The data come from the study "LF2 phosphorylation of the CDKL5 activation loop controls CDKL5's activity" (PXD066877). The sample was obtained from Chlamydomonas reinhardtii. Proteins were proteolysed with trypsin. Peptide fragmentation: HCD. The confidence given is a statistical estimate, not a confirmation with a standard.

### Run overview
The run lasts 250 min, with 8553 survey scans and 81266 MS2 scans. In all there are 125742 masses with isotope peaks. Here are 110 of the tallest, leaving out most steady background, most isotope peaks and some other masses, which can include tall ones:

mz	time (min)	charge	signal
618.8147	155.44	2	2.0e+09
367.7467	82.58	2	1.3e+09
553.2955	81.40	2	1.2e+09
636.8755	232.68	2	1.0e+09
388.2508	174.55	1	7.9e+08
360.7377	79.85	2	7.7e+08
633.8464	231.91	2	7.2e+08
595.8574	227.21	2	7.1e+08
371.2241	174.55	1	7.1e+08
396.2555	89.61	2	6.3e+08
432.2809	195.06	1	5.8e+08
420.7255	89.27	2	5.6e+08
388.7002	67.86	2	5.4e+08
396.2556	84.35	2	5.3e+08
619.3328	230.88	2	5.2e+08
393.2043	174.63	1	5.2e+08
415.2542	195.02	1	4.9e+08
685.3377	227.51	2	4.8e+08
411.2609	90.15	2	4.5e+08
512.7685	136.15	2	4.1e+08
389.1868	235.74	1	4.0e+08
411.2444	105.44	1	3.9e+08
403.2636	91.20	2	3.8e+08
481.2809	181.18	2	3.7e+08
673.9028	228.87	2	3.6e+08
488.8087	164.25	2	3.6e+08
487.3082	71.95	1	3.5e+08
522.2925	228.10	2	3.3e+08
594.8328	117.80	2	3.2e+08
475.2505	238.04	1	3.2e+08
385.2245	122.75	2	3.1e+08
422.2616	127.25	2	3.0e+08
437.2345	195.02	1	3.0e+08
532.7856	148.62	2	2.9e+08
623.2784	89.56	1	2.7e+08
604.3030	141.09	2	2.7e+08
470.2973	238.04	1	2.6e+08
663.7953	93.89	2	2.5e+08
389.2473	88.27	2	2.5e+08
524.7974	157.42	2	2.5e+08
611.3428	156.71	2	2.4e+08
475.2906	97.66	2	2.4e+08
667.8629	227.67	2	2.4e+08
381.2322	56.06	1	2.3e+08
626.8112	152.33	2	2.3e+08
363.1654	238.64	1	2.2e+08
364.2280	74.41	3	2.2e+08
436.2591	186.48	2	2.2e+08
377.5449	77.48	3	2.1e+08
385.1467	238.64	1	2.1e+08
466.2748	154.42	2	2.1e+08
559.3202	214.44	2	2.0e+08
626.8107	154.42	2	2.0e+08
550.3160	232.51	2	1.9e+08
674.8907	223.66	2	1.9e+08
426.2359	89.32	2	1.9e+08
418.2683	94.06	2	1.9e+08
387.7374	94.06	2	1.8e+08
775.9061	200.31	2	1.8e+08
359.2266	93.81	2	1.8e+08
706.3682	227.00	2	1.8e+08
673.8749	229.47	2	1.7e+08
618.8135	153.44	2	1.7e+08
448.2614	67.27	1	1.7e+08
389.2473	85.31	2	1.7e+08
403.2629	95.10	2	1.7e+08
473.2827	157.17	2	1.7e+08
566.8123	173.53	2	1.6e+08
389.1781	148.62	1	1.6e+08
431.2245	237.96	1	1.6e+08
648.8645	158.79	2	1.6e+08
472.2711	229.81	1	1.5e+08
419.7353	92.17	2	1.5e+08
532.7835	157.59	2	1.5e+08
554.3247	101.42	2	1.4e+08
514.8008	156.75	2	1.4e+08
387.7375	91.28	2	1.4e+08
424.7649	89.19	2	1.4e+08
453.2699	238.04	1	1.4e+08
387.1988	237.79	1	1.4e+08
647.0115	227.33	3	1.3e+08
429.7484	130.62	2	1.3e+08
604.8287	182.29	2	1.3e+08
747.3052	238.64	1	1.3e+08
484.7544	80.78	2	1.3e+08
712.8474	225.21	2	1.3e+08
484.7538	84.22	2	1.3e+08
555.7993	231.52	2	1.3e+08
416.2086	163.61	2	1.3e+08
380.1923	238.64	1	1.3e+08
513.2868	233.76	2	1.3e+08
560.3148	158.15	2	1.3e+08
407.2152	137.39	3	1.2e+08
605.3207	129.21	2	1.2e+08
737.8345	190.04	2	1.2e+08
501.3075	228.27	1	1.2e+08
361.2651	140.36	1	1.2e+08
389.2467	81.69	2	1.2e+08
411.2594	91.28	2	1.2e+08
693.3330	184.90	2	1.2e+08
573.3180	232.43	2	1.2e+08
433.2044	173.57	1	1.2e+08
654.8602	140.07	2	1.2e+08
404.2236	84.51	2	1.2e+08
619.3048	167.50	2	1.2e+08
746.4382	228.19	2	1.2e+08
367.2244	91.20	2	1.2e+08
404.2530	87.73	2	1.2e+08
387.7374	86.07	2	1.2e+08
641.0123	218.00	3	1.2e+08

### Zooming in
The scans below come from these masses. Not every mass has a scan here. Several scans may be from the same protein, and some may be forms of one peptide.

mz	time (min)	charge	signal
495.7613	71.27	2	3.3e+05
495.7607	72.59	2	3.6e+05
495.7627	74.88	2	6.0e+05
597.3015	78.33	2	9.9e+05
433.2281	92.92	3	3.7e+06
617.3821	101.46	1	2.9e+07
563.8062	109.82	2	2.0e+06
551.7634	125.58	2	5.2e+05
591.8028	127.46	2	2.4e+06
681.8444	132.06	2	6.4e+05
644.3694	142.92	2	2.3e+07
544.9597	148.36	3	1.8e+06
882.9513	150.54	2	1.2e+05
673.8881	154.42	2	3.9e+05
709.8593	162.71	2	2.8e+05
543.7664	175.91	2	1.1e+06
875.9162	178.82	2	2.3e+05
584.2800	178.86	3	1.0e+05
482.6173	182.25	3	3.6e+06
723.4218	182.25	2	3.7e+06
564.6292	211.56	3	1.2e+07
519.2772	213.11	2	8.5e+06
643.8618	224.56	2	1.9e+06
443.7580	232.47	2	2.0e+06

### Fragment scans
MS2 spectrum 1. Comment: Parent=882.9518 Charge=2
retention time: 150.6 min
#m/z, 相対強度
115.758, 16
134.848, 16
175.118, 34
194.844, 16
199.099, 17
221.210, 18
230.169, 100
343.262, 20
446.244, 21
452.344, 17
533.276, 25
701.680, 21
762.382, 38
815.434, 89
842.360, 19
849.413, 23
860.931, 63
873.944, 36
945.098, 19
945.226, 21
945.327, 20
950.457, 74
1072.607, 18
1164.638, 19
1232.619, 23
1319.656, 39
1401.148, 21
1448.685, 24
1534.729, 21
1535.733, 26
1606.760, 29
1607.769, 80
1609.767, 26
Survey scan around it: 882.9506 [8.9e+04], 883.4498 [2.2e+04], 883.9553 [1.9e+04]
Peak assignments: 175.118 = y1 +R, 815.434 = y9, 1232.619 = y13, 1319.656 = y14 +S, 1448.685 = y15 +E, 446.244 = b2 +(+229.16)-SE, 533.276 = b3 +S, 762.382 = b5 +TQ, 849.413 = b6 +S, 950.457 = b7 +T, 873.944 = precursor-H2O²⁺, 230.169 = intact tag
Proposed peptide: (+229.16)-SESTQSTPGSAASGIR [good, 90%]
From: Serine/threonine-protein phosphatase (CHLRE_01g050850v5, A0A2K3E839)

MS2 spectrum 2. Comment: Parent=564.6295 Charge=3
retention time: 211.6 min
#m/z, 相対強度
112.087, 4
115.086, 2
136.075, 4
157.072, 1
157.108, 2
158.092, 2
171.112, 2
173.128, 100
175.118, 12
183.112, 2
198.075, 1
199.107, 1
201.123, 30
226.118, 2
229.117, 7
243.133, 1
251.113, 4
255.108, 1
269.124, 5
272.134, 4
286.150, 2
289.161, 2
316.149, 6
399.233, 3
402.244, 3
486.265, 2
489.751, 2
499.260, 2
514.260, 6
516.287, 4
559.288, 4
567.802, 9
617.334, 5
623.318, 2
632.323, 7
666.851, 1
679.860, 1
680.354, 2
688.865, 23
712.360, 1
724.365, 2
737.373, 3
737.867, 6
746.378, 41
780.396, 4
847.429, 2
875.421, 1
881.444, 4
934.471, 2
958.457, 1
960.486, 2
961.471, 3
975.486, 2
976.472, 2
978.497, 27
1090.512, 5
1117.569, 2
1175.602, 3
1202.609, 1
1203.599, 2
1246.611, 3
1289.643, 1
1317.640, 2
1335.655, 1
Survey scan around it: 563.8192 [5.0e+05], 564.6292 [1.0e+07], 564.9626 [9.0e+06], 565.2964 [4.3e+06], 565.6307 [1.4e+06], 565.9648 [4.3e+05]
Peak assignments: no assignments
Proposed peptide: unassigned

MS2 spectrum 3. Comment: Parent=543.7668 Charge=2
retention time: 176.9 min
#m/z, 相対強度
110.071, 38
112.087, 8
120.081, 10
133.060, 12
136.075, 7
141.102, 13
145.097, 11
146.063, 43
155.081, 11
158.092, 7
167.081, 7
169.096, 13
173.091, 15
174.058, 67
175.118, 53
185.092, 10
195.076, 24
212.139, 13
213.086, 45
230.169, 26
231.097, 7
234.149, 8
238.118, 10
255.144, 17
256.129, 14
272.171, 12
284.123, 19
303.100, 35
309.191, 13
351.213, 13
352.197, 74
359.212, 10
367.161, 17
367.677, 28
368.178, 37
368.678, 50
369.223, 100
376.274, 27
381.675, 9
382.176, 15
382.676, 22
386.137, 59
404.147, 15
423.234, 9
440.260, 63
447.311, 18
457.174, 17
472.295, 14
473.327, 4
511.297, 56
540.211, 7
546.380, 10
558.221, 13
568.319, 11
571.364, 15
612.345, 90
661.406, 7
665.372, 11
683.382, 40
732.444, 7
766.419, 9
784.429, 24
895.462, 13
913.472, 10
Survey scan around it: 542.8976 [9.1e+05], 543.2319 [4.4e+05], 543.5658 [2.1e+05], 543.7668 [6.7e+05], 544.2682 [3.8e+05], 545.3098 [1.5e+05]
Peak assignments: 175.118 = y1 +R, 272.171 = y2 +P, 369.223 = y3 +P, 440.260 = y4 +A, 511.297 = y5 +A, 612.345 = y6 +T, 683.382 = y7 +A, 784.429 = y8 +T, 913.472 = y9 +E, 174.058 = b1 +(+42.01)-M, 303.100 = b2 +E, 404.147 = b3 +T, 158.092 = y1-NH3, 255.144 = y2-NH3, 351.213 = y3-H2O, 352.197 = y3-NH3, 423.234 = y4-NH3, 665.372 = y7-H2O, 766.419 = y8-H2O, 895.462 = y9-H2O, 386.137 = b3-H2O, 457.174 = b4-H2O, 558.221 = b5-H2O, 146.063 = a1, 141.102 = int AP-CO, 145.097 = int TA-CO, 155.081 = int TA-H2O, 169.096 = int AP, 173.091 = int TA, 213.086 = int ET-H2O, 231.097 = int ET, 112.087 = immonium R-NH3
Proposed peptide: (+42.01)-METATAAPPR [firm, 99%]
From: UspA domain-containing protein (CHLRE_03g211521v5, A0A2K3DZW6)

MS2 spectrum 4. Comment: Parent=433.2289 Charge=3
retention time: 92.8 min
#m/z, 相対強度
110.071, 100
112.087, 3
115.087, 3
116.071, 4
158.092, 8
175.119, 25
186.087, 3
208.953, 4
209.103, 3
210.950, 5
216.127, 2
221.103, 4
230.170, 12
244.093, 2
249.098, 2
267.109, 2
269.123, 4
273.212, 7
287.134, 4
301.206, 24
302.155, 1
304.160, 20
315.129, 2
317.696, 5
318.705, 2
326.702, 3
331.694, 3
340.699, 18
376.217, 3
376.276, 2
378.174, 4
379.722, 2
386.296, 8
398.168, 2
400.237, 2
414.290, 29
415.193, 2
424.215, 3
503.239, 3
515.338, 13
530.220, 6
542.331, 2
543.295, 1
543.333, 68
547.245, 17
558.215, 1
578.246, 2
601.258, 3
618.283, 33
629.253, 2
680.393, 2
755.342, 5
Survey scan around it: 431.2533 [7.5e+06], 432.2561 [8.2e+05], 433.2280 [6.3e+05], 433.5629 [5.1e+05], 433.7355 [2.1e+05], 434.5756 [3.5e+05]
Peak assignments: 175.119 = y1 +R, 304.160 = y2 +E, 547.245 = y4 +NE, 618.283 = y5 +A, 755.342 = y6 +H, 378.174 = y6²⁺, 301.206 = b1 +(+229.16)-A, 414.290 = b2 +I, 543.333 = b3 +E, 680.393 = b4 +H, 340.699 = b4²⁺, 376.217 = b5²⁺ +A, 158.092 = y1-NH3, 287.134 = y2-NH3, 415.193 = y3-H2O, 530.220 = y4-NH3, 601.258 = y5-NH3, 331.694 = b4-H2O²⁺, 273.212 = a1, 386.296 = a2, 515.338 = a3, 186.087 = int AN, 209.103 = int HA, 244.093 = int NE, 249.098 = int EH-H2O, 267.109 = int EH, 315.129 = int ANE, 110.071 = immonium H, 112.087 = immonium R-NH3, 230.170 = intact tag
Proposed peptide: (+229.16)-AIEHANEER [firm, 99%]
From: Cytoplasmic dynein 2 light intermediate chain 1 (D1BLIC, Q7XA07)

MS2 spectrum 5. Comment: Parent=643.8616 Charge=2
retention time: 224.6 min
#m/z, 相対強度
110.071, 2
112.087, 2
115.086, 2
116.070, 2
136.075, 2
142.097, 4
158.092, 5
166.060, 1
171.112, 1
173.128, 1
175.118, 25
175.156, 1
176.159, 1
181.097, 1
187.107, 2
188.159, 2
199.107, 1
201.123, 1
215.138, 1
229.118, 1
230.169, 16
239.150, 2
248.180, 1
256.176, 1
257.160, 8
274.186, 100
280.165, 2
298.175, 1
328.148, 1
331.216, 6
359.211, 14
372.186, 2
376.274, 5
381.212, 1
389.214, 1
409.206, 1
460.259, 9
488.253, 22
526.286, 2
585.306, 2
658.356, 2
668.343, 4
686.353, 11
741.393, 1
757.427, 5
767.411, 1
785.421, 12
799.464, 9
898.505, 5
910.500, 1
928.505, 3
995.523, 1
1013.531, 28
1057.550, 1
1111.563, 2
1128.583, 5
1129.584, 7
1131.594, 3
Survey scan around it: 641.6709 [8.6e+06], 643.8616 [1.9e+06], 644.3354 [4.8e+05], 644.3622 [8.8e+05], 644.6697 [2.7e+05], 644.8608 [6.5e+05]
Peak assignments: 175.118 = y1 +R, 274.186 = y2 +V, 389.214 = y3 +D, 799.464 = y7, 928.505 = y8 +E, 359.211 = b1 +(+229.16)-E, 488.253 = b2 +E, 585.306 = b3 +P, 686.353 = b4 +T, 785.421 = b5 +V, 898.505 = b6 +L, 1013.531 = b7 +D, 158.092 = y1-NH3, 256.176 = y2-H2O, 257.160 = y2-NH3, 372.186 = y3-NH3, 910.500 = y8-H2O, 668.343 = b4-H2O, 767.411 = b5-H2O, 995.523 = b7-H2O, 331.216 = a1, 460.259 = a2, 658.356 = a4, 757.427 = a5, 171.112 = int PT-CO, 173.128 = int TV-CO, 181.097 = int PT-H2O, 199.107 = int PT, 201.123 = int TV, 229.118 = int LD, 280.165 = int PTV-H2O, 298.175 = int PTV, 328.148 = int EPT, 526.286 = int PTVLD, 112.087 = immonium R-NH3, 230.169 = intact tag
Proposed peptide: (+229.16)-EEPTVLDVR [firm, 99%]
From: Serine/threonine-protein phosphatase (CHLRE_01g050850v5, A0A2K3E839)

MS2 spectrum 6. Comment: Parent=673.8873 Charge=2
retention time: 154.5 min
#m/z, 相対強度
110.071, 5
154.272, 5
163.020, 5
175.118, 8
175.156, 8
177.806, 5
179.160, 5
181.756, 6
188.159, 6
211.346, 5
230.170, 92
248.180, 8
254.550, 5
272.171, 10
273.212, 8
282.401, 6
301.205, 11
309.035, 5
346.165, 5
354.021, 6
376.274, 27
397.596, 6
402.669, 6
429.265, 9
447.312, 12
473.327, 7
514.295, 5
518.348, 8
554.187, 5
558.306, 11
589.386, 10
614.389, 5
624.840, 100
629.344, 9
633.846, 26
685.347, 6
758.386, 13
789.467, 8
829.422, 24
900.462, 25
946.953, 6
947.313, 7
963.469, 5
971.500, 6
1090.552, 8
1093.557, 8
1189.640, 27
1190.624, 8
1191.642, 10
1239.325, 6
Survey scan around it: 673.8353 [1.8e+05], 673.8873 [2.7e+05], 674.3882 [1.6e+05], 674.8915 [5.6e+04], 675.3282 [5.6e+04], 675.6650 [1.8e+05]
Peak assignments: 376.274 = y1 +K(+229.16), 447.312 = y2 +A, 518.348 = y3 +A, 589.386 = y4 +A, 789.467 = y6 +AE, 301.205 = b1 +(+229.16)-A, 429.265 = b2 +Q, 558.306 = b3 +Q(+0.98), 629.344 = b4 +A, 758.386 = b5 +E, 829.422 = b6 +A, 900.462 = b7 +A, 971.500 = b8 +A, 273.212 = a1, 230.170 = intact tag
Proposed peptide: (+229.16)-AQQ(+0.98)AEAAAK(+229.16) [good, 95%]
From: Cytoplasmic dynein 2 light intermediate chain 1 (D1BLIC, Q7XA07)

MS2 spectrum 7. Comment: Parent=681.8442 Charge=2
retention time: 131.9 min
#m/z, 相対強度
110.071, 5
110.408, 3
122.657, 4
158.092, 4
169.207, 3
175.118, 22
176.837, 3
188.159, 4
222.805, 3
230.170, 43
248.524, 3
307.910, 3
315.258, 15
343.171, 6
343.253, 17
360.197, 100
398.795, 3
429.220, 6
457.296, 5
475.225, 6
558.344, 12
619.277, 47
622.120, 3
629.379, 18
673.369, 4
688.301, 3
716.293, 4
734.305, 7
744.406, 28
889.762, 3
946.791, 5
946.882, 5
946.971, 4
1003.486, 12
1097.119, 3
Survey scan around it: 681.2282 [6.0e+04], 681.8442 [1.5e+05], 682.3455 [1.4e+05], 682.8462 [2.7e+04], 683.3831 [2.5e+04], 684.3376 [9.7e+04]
Peak assignments: 175.118 = y1 +R, 360.197 = y4 +GGA, 475.225 = y5 +D, 619.277 = y7 +GS, 734.305 = y8 +N(+0.98), 343.253 = b1 +(+229.16)-L, 457.296 = b2 +N, 558.344 = b3 +T, 629.379 = b4 +A, 744.406 = b5 +N(+0.98), 1003.486 = b8 +GSD, 158.092 = y1-NH3, 343.171 = y4-NH3, 716.293 = y8-H2O, 315.258 = a1, 230.170 = intact tag
Proposed peptide: (+229.16)-LNTAN(+0.98)GSDGGAR [firm, 99%]
From: TOG domain-containing protein (CHLRE_10g444400v5, A0A2K3DAQ4)

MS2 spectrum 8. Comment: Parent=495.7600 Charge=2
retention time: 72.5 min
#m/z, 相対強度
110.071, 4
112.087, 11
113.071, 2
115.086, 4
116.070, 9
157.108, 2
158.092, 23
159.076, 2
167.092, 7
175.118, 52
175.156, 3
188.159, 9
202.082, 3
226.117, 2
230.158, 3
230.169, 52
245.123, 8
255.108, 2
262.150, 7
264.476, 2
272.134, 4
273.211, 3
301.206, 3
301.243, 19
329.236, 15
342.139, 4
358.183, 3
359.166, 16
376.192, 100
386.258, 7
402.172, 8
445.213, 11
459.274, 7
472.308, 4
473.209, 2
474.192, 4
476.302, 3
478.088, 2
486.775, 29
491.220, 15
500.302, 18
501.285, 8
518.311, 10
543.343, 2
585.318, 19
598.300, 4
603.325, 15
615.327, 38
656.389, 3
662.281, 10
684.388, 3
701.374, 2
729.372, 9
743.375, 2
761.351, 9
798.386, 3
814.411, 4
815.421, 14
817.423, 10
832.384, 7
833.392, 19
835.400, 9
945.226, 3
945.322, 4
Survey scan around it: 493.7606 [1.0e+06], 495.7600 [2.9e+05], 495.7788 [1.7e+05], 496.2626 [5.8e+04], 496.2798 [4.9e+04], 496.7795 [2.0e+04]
Peak assignments: 175.118 = y1 +R, 262.150 = y2 +S, 376.192 = y3 +N, 491.220 = y4 +N(+0.98), 662.281 = y6 +GN, 329.236 = b1 +(+229.16)-V, 386.258 = b2 +G, 500.302 = b3 +N, 615.327 = b4 +N(+0.98), 729.372 = b5 +N, 157.108 = y1-H2O, 158.092 = y1-NH3, 245.123 = y2-NH3, 358.183 = y3-H2O, 359.166 = y3-NH3, 473.209 = y4-H2O, 474.192 = y4-NH3, 598.300 = b4-NH3, 798.386 = b6-H2O, 301.243 = a1, 472.308 = a3, 701.374 = a5, 202.082 = int NS, 112.087 = immonium R-NH3, 230.169 = intact tag
Proposed peptide: (+229.16)-VGNN(+0.98)NSR [firm, 99%]
From: TOG domain-containing protein (CHLRE_10g444400v5, A0A2K3DAQ4)

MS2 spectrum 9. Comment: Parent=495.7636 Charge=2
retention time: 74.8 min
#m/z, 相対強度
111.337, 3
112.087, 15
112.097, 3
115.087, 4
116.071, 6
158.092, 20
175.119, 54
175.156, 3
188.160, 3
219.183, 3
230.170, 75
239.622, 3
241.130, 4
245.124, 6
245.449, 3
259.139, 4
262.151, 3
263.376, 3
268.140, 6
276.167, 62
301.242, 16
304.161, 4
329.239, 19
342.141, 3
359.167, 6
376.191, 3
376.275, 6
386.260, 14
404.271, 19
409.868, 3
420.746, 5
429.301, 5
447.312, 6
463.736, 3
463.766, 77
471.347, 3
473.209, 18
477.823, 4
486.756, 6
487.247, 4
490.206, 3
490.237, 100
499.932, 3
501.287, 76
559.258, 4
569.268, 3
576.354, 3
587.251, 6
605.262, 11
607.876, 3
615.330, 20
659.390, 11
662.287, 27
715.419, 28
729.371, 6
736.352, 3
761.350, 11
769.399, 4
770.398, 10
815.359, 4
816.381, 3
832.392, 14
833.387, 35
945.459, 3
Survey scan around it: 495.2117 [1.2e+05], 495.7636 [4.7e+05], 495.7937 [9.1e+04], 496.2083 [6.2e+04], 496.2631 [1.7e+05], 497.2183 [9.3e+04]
Same precursor as scan 8, but 2 min later. A modification may sit on another residue here, which would move the fragments between the two sites. Recurring here: that scan's b1, b2, b4, b5, y1, y2, y3 and y6.
Peak assignments: 175.119 = y1 +R, 262.151 = y2 +S, 376.191 = y3 +N, 490.237 = y4 +N, 605.262 = y5 +N(+0.98), 662.287 = y6 +G, 329.239 = b1 +(+229.16)-V, 386.260 = b2 +G, 501.287 = b3 +N(+0.98), 615.330 = b4 +N, 729.371 = b5 +N, 158.092 = y1-NH3, 245.124 = y2-NH3, 359.167 = y3-NH3, 473.209 = y4-NH3, 587.251 = y5-H2O, 301.242 = a1, 486.756 = precursor-H2O²⁺, 487.247 = precursor-NH3²⁺, 112.087 = immonium R-NH3, 230.170 = intact tag
Proposed peptide: (+229.16)-VGN(+0.98)NNSR [firm, 99%]
From: TOG domain-containing protein (CHLRE_10g444400v5, A0A2K3DAQ4)

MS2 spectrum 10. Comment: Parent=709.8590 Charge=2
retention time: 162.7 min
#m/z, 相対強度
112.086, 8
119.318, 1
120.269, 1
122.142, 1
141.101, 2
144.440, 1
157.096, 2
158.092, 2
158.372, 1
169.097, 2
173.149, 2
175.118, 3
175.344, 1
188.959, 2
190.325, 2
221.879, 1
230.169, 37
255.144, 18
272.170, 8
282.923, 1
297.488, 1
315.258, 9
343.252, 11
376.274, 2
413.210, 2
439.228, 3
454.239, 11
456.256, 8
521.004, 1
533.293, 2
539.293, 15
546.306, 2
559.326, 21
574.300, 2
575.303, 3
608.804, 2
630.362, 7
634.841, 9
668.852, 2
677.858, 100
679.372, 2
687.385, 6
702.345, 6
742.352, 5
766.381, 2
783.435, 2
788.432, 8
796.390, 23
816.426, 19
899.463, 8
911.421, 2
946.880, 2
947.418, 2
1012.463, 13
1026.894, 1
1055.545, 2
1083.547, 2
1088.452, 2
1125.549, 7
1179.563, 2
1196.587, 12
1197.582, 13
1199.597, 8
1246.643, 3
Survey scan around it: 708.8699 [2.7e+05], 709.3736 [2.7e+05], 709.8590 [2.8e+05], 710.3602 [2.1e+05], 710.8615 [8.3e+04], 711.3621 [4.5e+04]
Peak assignments: 175.118 = y1 +R, 272.170 = y2 +P, 456.256 = y4 +PS, 343.252 = b1 +(+229.16)-I, 559.326 = b3 +TD, 630.362 = b4 +A, 687.385 = b5 +G, 816.426 = b6 +E, 158.092 = y1-NH3, 255.144 = y2-NH3, 439.228 = y4-NH3, 539.293 = y5-CH4SO, 796.390 = y8-CH4SO, 911.421 = y9-CH4SO, 1012.463 = y10-CH4SO, 899.463 = b7-CH4SO, 1083.547 = b9-CH4SO, 315.258 = a1, 788.432 = a6, 677.858 = precursor-CH4SO²⁺, 112.086 = immonium R-NH3, 230.169 = intact tag
Proposed peptide: (+229.16)-ITDAGEM(+15.99)PSPR [good, 85%]
From: Serine/threonine-protein phosphatase (CHLRE_01g050850v5, A0A2K3E839)

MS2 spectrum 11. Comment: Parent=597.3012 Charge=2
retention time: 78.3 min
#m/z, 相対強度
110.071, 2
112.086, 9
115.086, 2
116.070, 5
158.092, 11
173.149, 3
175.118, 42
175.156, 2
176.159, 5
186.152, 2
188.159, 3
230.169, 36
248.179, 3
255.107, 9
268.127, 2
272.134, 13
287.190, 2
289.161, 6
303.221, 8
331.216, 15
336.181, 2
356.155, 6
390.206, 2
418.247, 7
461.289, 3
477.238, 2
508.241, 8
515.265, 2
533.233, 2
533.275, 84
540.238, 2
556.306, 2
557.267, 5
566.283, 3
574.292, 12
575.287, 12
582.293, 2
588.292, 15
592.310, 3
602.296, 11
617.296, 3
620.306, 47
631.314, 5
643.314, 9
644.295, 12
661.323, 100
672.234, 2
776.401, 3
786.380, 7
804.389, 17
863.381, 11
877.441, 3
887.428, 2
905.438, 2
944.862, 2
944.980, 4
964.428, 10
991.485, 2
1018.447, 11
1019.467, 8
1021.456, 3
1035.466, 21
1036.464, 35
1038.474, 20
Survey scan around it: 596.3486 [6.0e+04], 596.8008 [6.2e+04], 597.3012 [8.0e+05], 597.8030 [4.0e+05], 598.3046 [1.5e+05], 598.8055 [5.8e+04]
Peak assignments: 175.118 = y1 +R, 289.161 = y2 +N, 390.206 = y3 +T, 477.238 = y4 +S, 574.292 = y5 +P, 661.323 = y6 +S, 863.381 = y8 +SD, 331.216 = b1 +(+229.16)-T, 418.247 = b2 +S, 533.275 = b3 +D, 620.306 = b4 +S, 804.389 = b6 +PS, 905.438 = b7 +T, 158.092 = y1-NH3, 272.134 = y2-NH3, 557.267 = y5-NH3, 643.314 = y6-H2O, 644.295 = y6-NH3, 515.265 = b3-H2O, 602.296 = b4-H2O, 786.380 = b6-H2O, 887.428 = b7-H2O, 303.221 = a1, 592.310 = a4, 877.441 = a7, 588.292 = precursor-H2O²⁺, 112.086 = immonium R-NH3, 230.169 = intact tag
Proposed peptide: (+229.16)-TSDSPSTNR [firm, 99%]
From: Serine/threonine-protein phosphatase (CHLRE_01g050850v5, A0A2K3E839)

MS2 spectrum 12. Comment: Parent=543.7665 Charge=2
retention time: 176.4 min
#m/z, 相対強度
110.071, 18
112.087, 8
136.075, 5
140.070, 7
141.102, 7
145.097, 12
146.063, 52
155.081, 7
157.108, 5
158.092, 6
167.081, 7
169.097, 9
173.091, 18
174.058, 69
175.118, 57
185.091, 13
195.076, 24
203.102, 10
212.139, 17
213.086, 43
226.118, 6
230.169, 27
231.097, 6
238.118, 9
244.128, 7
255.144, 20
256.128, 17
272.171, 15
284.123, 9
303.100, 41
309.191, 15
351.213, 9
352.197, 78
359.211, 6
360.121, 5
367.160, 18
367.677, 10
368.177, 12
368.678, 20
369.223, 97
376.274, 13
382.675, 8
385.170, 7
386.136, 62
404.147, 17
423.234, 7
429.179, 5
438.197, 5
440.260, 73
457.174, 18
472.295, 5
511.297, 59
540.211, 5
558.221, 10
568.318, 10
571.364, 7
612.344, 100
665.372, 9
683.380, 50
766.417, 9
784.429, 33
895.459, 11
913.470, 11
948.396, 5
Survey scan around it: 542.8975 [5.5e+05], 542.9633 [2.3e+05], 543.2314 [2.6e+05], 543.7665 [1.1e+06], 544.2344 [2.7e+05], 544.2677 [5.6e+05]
The same precursor as scan 3. The peaks in common include that scan's y2, y3, y4, y5, y6, y7, y8 and y9.
Peak assignments: 175.118 = y1 +R, 272.171 = y2 +P, 369.223 = y3 +P, 440.260 = y4 +A, 511.297 = y5 +A, 612.344 = y6 +T, 683.380 = y7 +A, 784.429 = y8 +T, 913.470 = y9 +E, 174.058 = b1 +(+42.01)-M, 303.100 = b2 +E, 404.147 = b3 +T, 157.108 = y1-H2O, 158.092 = y1-NH3, 255.144 = y2-NH3, 351.213 = y3-H2O, 352.197 = y3-NH3, 423.234 = y4-NH3, 665.372 = y7-H2O, 766.417 = y8-H2O, 895.459 = y9-H2O, 386.136 = b3-H2O, 457.174 = b4-H2O, 558.221 = b5-H2O, 146.063 = a1, 141.102 = int AP-CO, 145.097 = int TA-CO, 155.081 = int TA-H2O, 169.097 = int AP, 173.091 = int TA, 203.102 = int ET-CO, 213.086 = int ET-H2O, 226.118 = int ATA-H2O, 231.097 = int ET, 244.128 = int ATA, 112.087 = immonium R-NH3
Proposed peptide: (+42.01)-METATAAPPR [firm, 99%]
From: UspA domain-containing protein (CHLRE_03g211521v5, A0A2K3DZW6)

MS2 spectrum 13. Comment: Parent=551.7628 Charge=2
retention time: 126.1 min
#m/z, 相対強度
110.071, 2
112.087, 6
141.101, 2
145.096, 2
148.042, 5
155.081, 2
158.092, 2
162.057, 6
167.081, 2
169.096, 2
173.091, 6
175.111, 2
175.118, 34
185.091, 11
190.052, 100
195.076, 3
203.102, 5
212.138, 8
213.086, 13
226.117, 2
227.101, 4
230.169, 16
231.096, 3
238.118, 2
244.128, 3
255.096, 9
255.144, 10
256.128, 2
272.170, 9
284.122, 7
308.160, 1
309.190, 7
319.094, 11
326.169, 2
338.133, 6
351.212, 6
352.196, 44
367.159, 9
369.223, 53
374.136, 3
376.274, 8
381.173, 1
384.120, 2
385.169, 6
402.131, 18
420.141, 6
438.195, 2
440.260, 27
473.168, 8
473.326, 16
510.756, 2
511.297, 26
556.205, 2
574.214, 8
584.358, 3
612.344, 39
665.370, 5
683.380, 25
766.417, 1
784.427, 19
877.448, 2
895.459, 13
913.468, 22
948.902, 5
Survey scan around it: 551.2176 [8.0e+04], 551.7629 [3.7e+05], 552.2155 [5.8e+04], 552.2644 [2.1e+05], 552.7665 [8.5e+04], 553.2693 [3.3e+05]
Relative to scan 3, this peptide measures about 15.99 Da heavier. Shared peaks include scan 3's y2, y3, y4, y5, y6, y7, y8 and y9. Shifted by that mass: that scan's b1 to 190.052, b2 to 319.094, b3 to 420.141.
Peak assignments: 175.118 = y1 +R, 272.170 = y2 +P, 369.223 = y3 +P, 440.260 = y4 +A, 511.297 = y5 +A, 612.344 = y6 +T, 683.380 = y7 +A, 784.427 = y8 +T, 913.468 = y9 +E, 190.052 = b1 +(+42.01)-M(+15.99), 319.094 = b2 +E, 420.141 = b3 +T, 158.092 = y1-NH3, 255.144 = y2-NH3, 351.212 = y3-H2O, 352.196 = y3-NH3, 665.370 = y7-H2O, 766.417 = y8-H2O, 895.459 = y9-H2O, 255.096 = b2-CH4SO, 402.131 = b3-H2O, 473.168 = b4-H2O, 574.214 = b5-H2O, 162.057 = a1, 141.101 = int AP-CO, 145.096 = int TA-CO, 155.081 = int TA-H2O, 169.096 = int AP, 173.091 = int TA, 203.102 = int ET-CO, 213.086 = int ET-H2O, 226.117 = int ATA-H2O, 231.096 = int ET, 244.128 = int ATA, 112.087 = immonium R-NH3
Proposed peptide: (+42.01)-M(+15.99)ETATAAPPR [firm, 99%]
From: UspA domain-containing protein (CHLRE_03g211521v5, A0A2K3DZW6)

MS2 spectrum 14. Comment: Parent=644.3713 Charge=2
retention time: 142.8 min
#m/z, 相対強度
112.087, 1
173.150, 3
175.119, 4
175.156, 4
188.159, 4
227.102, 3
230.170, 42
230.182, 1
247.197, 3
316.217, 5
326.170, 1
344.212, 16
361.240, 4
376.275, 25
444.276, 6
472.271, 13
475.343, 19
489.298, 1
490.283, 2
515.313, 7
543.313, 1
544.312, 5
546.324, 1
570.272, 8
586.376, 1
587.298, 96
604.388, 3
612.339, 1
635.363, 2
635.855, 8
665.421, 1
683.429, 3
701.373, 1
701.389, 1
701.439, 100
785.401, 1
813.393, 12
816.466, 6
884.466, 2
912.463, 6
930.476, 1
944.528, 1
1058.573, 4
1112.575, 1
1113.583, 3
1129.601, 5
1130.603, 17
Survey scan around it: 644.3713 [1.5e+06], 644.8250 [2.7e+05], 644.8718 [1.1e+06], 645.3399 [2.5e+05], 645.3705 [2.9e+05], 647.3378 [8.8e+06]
Peak assignments: 376.275 = y1 +K(+229.16), 475.343 = y2 +V, 604.388 = y3 +E, 701.439 = y4 +P, 816.466 = y5 +D, 944.528 = y6 +Q, 344.212 = b1 +(+229.16)-N, 472.271 = b2 +Q, 587.298 = b3 +D, 813.393 = b5 +PE, 912.463 = b6 +V, 586.376 = y3-H2O, 683.429 = y4-H2O, 570.272 = b3-NH3, 316.217 = a1, 444.276 = a2, 785.401 = a5, 884.466 = a6, 635.363 = precursor-H2O²⁺, 635.855 = precursor-NH3²⁺, 227.102 = int PE, 326.170 = int PEV, 230.170 = intact tag
Proposed peptide: (+229.16)-NQDPEVK(+229.16) [firm, 99%]
From: Cytoplasmic dynein 2 light intermediate chain 1 (D1BLIC, Q7XA07)

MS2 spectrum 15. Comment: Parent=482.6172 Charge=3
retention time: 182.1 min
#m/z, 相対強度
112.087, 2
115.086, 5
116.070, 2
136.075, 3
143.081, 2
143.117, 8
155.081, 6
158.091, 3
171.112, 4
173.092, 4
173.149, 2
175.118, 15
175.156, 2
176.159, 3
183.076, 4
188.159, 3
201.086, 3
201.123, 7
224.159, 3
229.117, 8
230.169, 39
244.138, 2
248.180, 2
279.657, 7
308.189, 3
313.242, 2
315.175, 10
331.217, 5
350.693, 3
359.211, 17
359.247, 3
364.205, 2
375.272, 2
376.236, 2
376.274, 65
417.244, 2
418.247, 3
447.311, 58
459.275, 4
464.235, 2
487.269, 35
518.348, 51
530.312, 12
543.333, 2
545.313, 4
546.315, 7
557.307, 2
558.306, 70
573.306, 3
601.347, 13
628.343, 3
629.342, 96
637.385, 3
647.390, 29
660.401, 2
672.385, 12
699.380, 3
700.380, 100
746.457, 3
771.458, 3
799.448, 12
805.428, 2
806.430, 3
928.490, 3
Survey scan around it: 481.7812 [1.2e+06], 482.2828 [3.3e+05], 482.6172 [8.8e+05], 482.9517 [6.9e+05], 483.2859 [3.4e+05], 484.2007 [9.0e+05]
Peak assignments: 376.274 = y1 +K(+229.16), 447.311 = y2 +A, 224.159 = y2²⁺, 518.348 = y3 +A, 647.390 = y4 +E, 746.457 = y5 +V, 359.211 = b1 +(+229.16)-E, 487.269 = b2 +Q, 558.306 = b3 +A, 629.342 = b4 +A, 700.380 = b5 +A, 799.448 = b6 +V, 928.490 = b7 +E, 359.247 = y1-NH3, 331.217 = a1, 459.275 = a2, 530.312 = a3, 601.347 = a4, 672.385 = a5, 771.458 = a6, 115.086 = int AA-CO, 143.081 = int AA, 143.117 = int AV-CO, 171.112 = int AV, 173.092 = int EA-CO, 183.076 = int EA-H2O, 201.086 = int EA, 201.123 = int VE-CO, 229.117 = int VE, 230.169 = intact tag
Proposed peptide: (+229.16)-EQAAAVEAAK(+229.16) [firm, 99%]
From: Cytoplasmic dynein 2 light intermediate chain 1 (D1BLIC, Q7XA07)

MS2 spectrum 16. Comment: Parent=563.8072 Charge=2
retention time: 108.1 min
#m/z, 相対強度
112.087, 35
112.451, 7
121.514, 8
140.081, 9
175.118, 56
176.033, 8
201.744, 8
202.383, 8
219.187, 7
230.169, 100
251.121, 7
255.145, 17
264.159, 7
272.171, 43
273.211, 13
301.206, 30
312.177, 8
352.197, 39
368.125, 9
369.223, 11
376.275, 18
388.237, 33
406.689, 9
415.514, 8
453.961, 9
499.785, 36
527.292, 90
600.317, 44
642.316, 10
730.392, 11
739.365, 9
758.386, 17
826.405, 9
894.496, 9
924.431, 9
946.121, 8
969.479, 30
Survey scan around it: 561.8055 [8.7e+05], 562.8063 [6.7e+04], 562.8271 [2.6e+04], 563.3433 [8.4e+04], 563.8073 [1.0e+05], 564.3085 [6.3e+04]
Peak assignments: 175.118 = y1 +R, 272.171 = y2 +P, 369.223 = y3 +P, 527.292 = y5 +GT, 642.316 = y6 +N(+0.98), 739.365 = y7 +P, 826.405 = y8 +S, 301.206 = b1 +(+229.16)-A, 388.237 = b2 +S, 600.317 = b4 +PN(+0.98), 758.386 = b6 +GT, 255.145 = y2-NH3, 352.197 = y3-NH3, 273.211 = a1, 730.392 = a6, 112.087 = immonium R-NH3, 230.169 = intact tag
Proposed peptide: (+229.16)-ASPN(+0.98)GTPPR [firm, 99%]
From: Cytoplasmic dynein 2 light intermediate chain 1 (D1BLIC, Q7XA07)

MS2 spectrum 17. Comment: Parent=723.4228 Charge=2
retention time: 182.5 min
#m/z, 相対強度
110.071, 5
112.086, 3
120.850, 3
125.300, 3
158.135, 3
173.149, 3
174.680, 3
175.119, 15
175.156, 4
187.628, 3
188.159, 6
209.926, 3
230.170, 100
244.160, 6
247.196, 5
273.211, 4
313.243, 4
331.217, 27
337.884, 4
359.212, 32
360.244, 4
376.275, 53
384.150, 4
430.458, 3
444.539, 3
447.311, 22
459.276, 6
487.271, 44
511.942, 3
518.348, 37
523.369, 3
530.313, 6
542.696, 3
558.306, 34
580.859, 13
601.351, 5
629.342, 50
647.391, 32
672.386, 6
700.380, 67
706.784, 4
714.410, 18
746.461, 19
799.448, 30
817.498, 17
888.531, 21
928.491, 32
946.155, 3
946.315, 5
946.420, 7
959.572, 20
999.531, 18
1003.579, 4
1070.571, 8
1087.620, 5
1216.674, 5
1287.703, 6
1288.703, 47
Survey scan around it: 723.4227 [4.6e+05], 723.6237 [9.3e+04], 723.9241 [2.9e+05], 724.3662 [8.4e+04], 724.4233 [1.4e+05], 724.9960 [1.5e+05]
Same neutral mass as scan 15, in a different charge state and at about the same time. Shared peaks include scan 15's b5, b6, b7, y1, y2, y3, y4 and y5.
Peak assignments: 376.275 = y1 +K(+229.16), 447.311 = y2 +A, 518.348 = y3 +A, 647.391 = y4 +E, 746.461 = y5 +V, 817.498 = y6 +A, 888.531 = y7 +A, 959.572 = y8 +A, 1087.620 = y9 +Q, 359.212 = b1 +(+229.16)-E, 487.271 = b2 +Q, 558.306 = b3 +A, 629.342 = b4 +A, 700.380 = b5 +A, 799.448 = b6 +V, 928.491 = b7 +E, 999.531 = b8 +A, 1070.571 = b9 +A, 331.217 = a1, 459.276 = a2, 530.313 = a3, 601.351 = a4, 672.386 = a5, 714.410 = precursor-H2O²⁺, 230.170 = intact tag
Proposed peptide: (+229.16)-EQAAAVEAAK(+229.16) [firm, 99%]
From: Cytoplasmic dynein 2 light intermediate chain 1 (D1BLIC, Q7XA07)

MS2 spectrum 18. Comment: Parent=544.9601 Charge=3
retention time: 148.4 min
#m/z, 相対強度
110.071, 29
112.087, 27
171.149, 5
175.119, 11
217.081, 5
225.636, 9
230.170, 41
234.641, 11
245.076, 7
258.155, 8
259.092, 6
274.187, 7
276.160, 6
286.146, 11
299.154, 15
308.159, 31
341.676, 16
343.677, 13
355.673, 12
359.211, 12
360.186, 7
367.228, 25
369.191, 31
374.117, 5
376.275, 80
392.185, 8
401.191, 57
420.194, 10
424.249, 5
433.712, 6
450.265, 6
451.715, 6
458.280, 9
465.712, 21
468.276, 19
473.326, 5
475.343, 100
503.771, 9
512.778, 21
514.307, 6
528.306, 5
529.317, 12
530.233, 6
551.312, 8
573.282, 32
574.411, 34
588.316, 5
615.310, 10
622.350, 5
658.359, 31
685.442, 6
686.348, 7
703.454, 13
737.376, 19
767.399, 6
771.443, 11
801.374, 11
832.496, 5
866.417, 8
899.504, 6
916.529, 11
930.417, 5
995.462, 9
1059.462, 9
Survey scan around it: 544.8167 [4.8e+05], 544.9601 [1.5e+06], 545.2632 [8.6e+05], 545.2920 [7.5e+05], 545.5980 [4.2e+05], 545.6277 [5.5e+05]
Peak assignments: 376.275 = y1 +K(+229.16), 475.343 = y2 +V, 574.411 = y3 +V, 703.454 = y4 +E, 832.496 = y5 +E, 367.228 = b1 +(+229.16)-H, 468.276 = b2 +T, 234.641 = b2²⁺, 615.310 = b3 +M(+15.99), 308.159 = b3²⁺, 686.348 = b4 +A, 343.677 = b4²⁺, 801.374 = b5 +D, 401.191 = b5²⁺, 930.417 = b6 +E, 465.712 = b6²⁺, 1059.462 = b7 +E, 530.233 = b7²⁺, 685.442 = y4-H2O, 450.265 = b2-H2O, 225.636 = b2-H2O²⁺, 551.312 = b3-CH4SO, 299.154 = b3-H2O²⁺, 622.350 = b4-CH4SO, 737.376 = b5-CH4SO, 392.185 = b5-H2O²⁺, 866.417 = b6-CH4SO, 995.462 = b7-CH4SO, 217.081 = int DE-CO, 245.076 = int DE, 259.092 = int EE, 374.117 = int DEE, 110.071 = immonium H, 230.170 = intact tag
Proposed peptide: (+229.16)-HTM(+15.99)ADEEVVK(+229.16) [firm, 99%]
From: TOG domain-containing protein (CHLRE_10g444400v5, A0A2K3DAQ4)

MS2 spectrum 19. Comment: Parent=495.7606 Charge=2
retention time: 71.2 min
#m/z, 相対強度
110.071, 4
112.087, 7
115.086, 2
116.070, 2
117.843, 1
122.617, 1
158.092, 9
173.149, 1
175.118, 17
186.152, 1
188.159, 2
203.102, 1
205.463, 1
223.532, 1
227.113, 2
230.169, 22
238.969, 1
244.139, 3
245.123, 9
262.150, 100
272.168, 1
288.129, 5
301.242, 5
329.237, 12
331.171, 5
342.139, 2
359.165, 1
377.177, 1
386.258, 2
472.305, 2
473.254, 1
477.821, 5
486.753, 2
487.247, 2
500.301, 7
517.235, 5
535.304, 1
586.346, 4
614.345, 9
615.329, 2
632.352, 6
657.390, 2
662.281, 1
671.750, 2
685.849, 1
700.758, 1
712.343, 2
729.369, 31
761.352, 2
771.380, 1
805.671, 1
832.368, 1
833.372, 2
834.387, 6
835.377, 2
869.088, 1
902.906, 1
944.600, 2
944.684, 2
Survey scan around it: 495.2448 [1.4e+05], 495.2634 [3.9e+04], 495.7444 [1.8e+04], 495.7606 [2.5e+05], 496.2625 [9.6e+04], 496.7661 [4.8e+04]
The same precursor as scan 8. A modification may sit on another residue here, which would move the fragments between the two sites. Recurring here: scan 8's b1, b2, b3, b5, y1, y2 and y6.
Peak assignments: 175.118 = y1 +R, 262.150 = y2 +S, 377.177 = y3 +N(+0.98), 662.281 = y6 +GNN, 329.237 = b1 +(+229.16)-V, 386.258 = b2 +G, 500.301 = b3 +N, 614.345 = b4 +N, 729.369 = b5 +N(+0.98), 158.092 = y1-NH3, 244.139 = y2-H2O, 245.123 = y2-NH3, 359.165 = y3-H2O, 712.343 = b5-NH3, 301.242 = a1, 472.305 = a3, 586.346 = a4, 486.753 = precursor-H2O²⁺, 487.247 = precursor-NH3²⁺, 112.087 = immonium R-NH3, 230.169 = intact tag
Proposed peptide: (+229.16)-VGNNN(+0.98)SR [firm, 99%]
From: TOG domain-containing protein (CHLRE_10g444400v5, A0A2K3DAQ4)

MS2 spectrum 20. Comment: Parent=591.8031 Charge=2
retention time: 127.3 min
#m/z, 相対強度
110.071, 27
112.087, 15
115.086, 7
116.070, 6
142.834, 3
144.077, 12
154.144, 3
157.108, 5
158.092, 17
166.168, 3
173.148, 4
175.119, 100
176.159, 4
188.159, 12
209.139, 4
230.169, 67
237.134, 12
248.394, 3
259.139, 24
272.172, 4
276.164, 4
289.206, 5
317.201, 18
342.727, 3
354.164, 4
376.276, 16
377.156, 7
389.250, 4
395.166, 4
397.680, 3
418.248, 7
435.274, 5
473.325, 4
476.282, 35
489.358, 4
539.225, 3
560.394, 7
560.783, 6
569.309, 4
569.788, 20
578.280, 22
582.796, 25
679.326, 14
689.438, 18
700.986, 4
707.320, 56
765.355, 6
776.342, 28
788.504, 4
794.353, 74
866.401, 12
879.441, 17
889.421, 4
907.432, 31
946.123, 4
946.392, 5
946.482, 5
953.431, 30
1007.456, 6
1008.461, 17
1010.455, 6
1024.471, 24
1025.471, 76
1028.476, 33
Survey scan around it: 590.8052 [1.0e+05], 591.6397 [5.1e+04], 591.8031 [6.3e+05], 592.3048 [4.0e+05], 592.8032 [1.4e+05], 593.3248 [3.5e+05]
Peak assignments: 175.119 = y1 +R, 276.164 = y2 +T, 389.250 = y3 +L, 476.282 = y4 +S, 765.355 = y6 +C(+57.02)E, 866.401 = y7 +T, 317.201 = b1 +(+229.16)-S, 418.248 = b2 +T, 578.280 = b3 +C(+57.02), 707.320 = b4 +E, 794.353 = b5 +S, 907.432 = b6 +L, 157.108 = y1-H2O, 158.092 = y1-NH3, 259.139 = y2-NH3, 776.342 = b5-H2O, 889.421 = b6-H2O, 289.206 = a1, 679.326 = a4, 879.441 = a6, 582.796 = precursor-H2O²⁺, 112.087 = immonium R-NH3, 230.169 = intact tag
Proposed peptide: (+229.16)-STC(+57.02)ESLTR [firm, 99%]
From: UspA domain-containing protein (CHLRE_03g211521v5, A0A2K3DZW6)

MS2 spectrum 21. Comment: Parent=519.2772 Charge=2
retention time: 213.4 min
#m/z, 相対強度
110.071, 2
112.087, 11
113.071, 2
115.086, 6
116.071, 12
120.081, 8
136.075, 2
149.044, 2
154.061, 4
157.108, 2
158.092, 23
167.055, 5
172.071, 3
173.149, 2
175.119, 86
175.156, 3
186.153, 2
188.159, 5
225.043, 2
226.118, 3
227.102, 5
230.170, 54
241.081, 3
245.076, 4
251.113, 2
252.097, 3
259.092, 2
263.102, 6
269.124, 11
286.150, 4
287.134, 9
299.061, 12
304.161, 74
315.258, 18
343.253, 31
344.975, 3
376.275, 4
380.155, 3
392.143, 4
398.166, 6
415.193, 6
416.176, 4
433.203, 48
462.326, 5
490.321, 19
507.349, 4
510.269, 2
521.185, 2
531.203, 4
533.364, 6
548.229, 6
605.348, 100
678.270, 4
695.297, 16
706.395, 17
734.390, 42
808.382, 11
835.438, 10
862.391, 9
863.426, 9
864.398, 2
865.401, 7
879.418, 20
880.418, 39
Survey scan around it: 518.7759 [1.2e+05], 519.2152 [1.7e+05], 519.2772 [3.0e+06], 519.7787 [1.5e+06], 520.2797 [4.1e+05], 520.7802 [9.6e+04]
Peak assignments: no assignments
Proposed peptide: none found

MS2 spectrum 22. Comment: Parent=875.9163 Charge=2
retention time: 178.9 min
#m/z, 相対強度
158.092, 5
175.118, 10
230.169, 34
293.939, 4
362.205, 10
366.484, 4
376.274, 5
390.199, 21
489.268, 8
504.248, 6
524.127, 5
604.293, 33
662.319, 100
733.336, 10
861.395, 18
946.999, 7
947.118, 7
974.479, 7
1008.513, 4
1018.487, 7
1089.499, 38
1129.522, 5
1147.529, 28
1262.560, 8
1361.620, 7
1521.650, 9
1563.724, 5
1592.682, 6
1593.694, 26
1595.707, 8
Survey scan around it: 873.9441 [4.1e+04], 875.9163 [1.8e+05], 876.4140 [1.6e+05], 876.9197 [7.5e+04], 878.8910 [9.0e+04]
Peak assignments: 175.118 = y1 +R, 504.248 = y6, 662.319 = y8 +GT, 1018.487 = y11 +QLD, 1147.529 = y12 +E, 1262.560 = y13 +D, 1361.620 = y14 +V, 390.199 = b1 +(+229.16)-C(+57.02), 489.268 = b2 +V, 604.293 = b3 +D, 733.336 = b4 +E, 861.395 = b5 +Q, 974.479 = b6 +L, 1089.499 = b7 +D, 158.092 = y1-NH3, 362.205 = a1, 230.169 = intact tag
Proposed peptide: (+229.16)-C(+57.02)VDEQLDGTGAGGSR [firm, 99%]
From: Serine/threonine-protein phosphatase (CHLRE_01g050850v5, A0A2K3E839)

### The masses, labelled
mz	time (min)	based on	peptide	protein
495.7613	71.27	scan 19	(+229.16)-VGNNN(+0.98)SR	TOG domain-containing protein (A0A2K3DAQ4)
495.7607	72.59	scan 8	(+229.16)-VGNN(+0.98)NSR	TOG domain-containing protein (A0A2K3DAQ4)
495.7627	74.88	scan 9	(+229.16)-VGN(+0.98)NNSR	TOG domain-containing protein (A0A2K3DAQ4)
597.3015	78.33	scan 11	(+229.16)-TSDSPSTNR	Serine/threonine-protein phosphatase (A0A2K3E839)
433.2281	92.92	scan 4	(+229.16)-AIEHANEER	D1BLIC
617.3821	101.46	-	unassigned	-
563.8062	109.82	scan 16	(+229.16)-ASPN(+0.98)GTPPR	D1BLIC
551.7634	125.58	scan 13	(+42.01)-M(+15.99)ETATAAPPR	UspA domain-containing protein (A0A2K3DZW6)
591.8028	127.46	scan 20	(+229.16)-STC(+57.02)ESLTR	UspA domain-containing protein (A0A2K3DZW6)
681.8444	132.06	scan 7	(+229.16)-LNTAN(+0.98)GSDGGAR	TOG domain-containing protein (A0A2K3DAQ4)
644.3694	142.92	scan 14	(+229.16)-NQDPEVK(+229.16)	D1BLIC
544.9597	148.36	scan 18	(+229.16)-HTM(+15.99)ADEEVVK(+229.16)	TOG domain-containing protein (A0A2K3DAQ4)
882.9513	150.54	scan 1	(+229.16)-SESTQSTPGSAASGIR	Serine/threonine-protein phosphatase (A0A2K3E839)
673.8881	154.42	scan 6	(+229.16)-AQQ(+0.98)AEAAAK(+229.16)	D1BLIC
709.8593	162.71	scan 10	(+229.16)-ITDAGEM(+15.99)PSPR	Serine/threonine-protein phosphatase (A0A2K3E839)
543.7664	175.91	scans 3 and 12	(+42.01)-METATAAPPR	UspA domain-containing protein (A0A2K3DZW6)
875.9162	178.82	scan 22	(+229.16)-C(+57.02)VDEQLDGTGAGGSR	Serine/threonine-protein phosphatase (A0A2K3E839)
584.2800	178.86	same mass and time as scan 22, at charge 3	(+229.16)-C(+57.02)VDEQLDGTGAGGSR	Serine/threonine-protein phosphatase (A0A2K3E839)
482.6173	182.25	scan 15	(+229.16)-EQAAAVEAAK(+229.16)	D1BLIC
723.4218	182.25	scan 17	(+229.16)-EQAAAVEAAK(+229.16)	D1BLIC
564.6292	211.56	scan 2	unassigned	-
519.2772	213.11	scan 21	unassigned	-
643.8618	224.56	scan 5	(+229.16)-EEPTVLDVR	Serine/threonine-protein phosphatase (A0A2K3E839)
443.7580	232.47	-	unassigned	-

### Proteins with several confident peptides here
- Scans 1, 5, 10, 11 and 22: 5 peptides of Serine/threonine-protein phosphatase (CHLRE_01g050850v5, A0A2K3E839). These scans cover residues 62-77, 205-215, 416-439 and 571-579 of its 890 residues.
- Scans 3, 12, 13 and 20: 2 peptides of UspA domain-containing protein (CHLRE_03g211521v5, A0A2K3DZW6). These scans cover residues 1-10 and 124-131 of its 335 residues.
- Scans 4, 6, 14, 15, 16 and 17: 5 peptides of Cytoplasmic dynein 2 light intermediate chain 1 (D1BLIC, Q7XA07). These scans cover residues 22-30, 209-215, 370-379, 387-395 and 411-419 of its 427 residues.
- Scans 7, 8, 9, 18 and 19: 3 peptides of TOG domain-containing protein (CHLRE_10g444400v5, A0A2K3DAQ4). These scans cover residues 255-261, 342-351 and 517-528 of its 629 residues.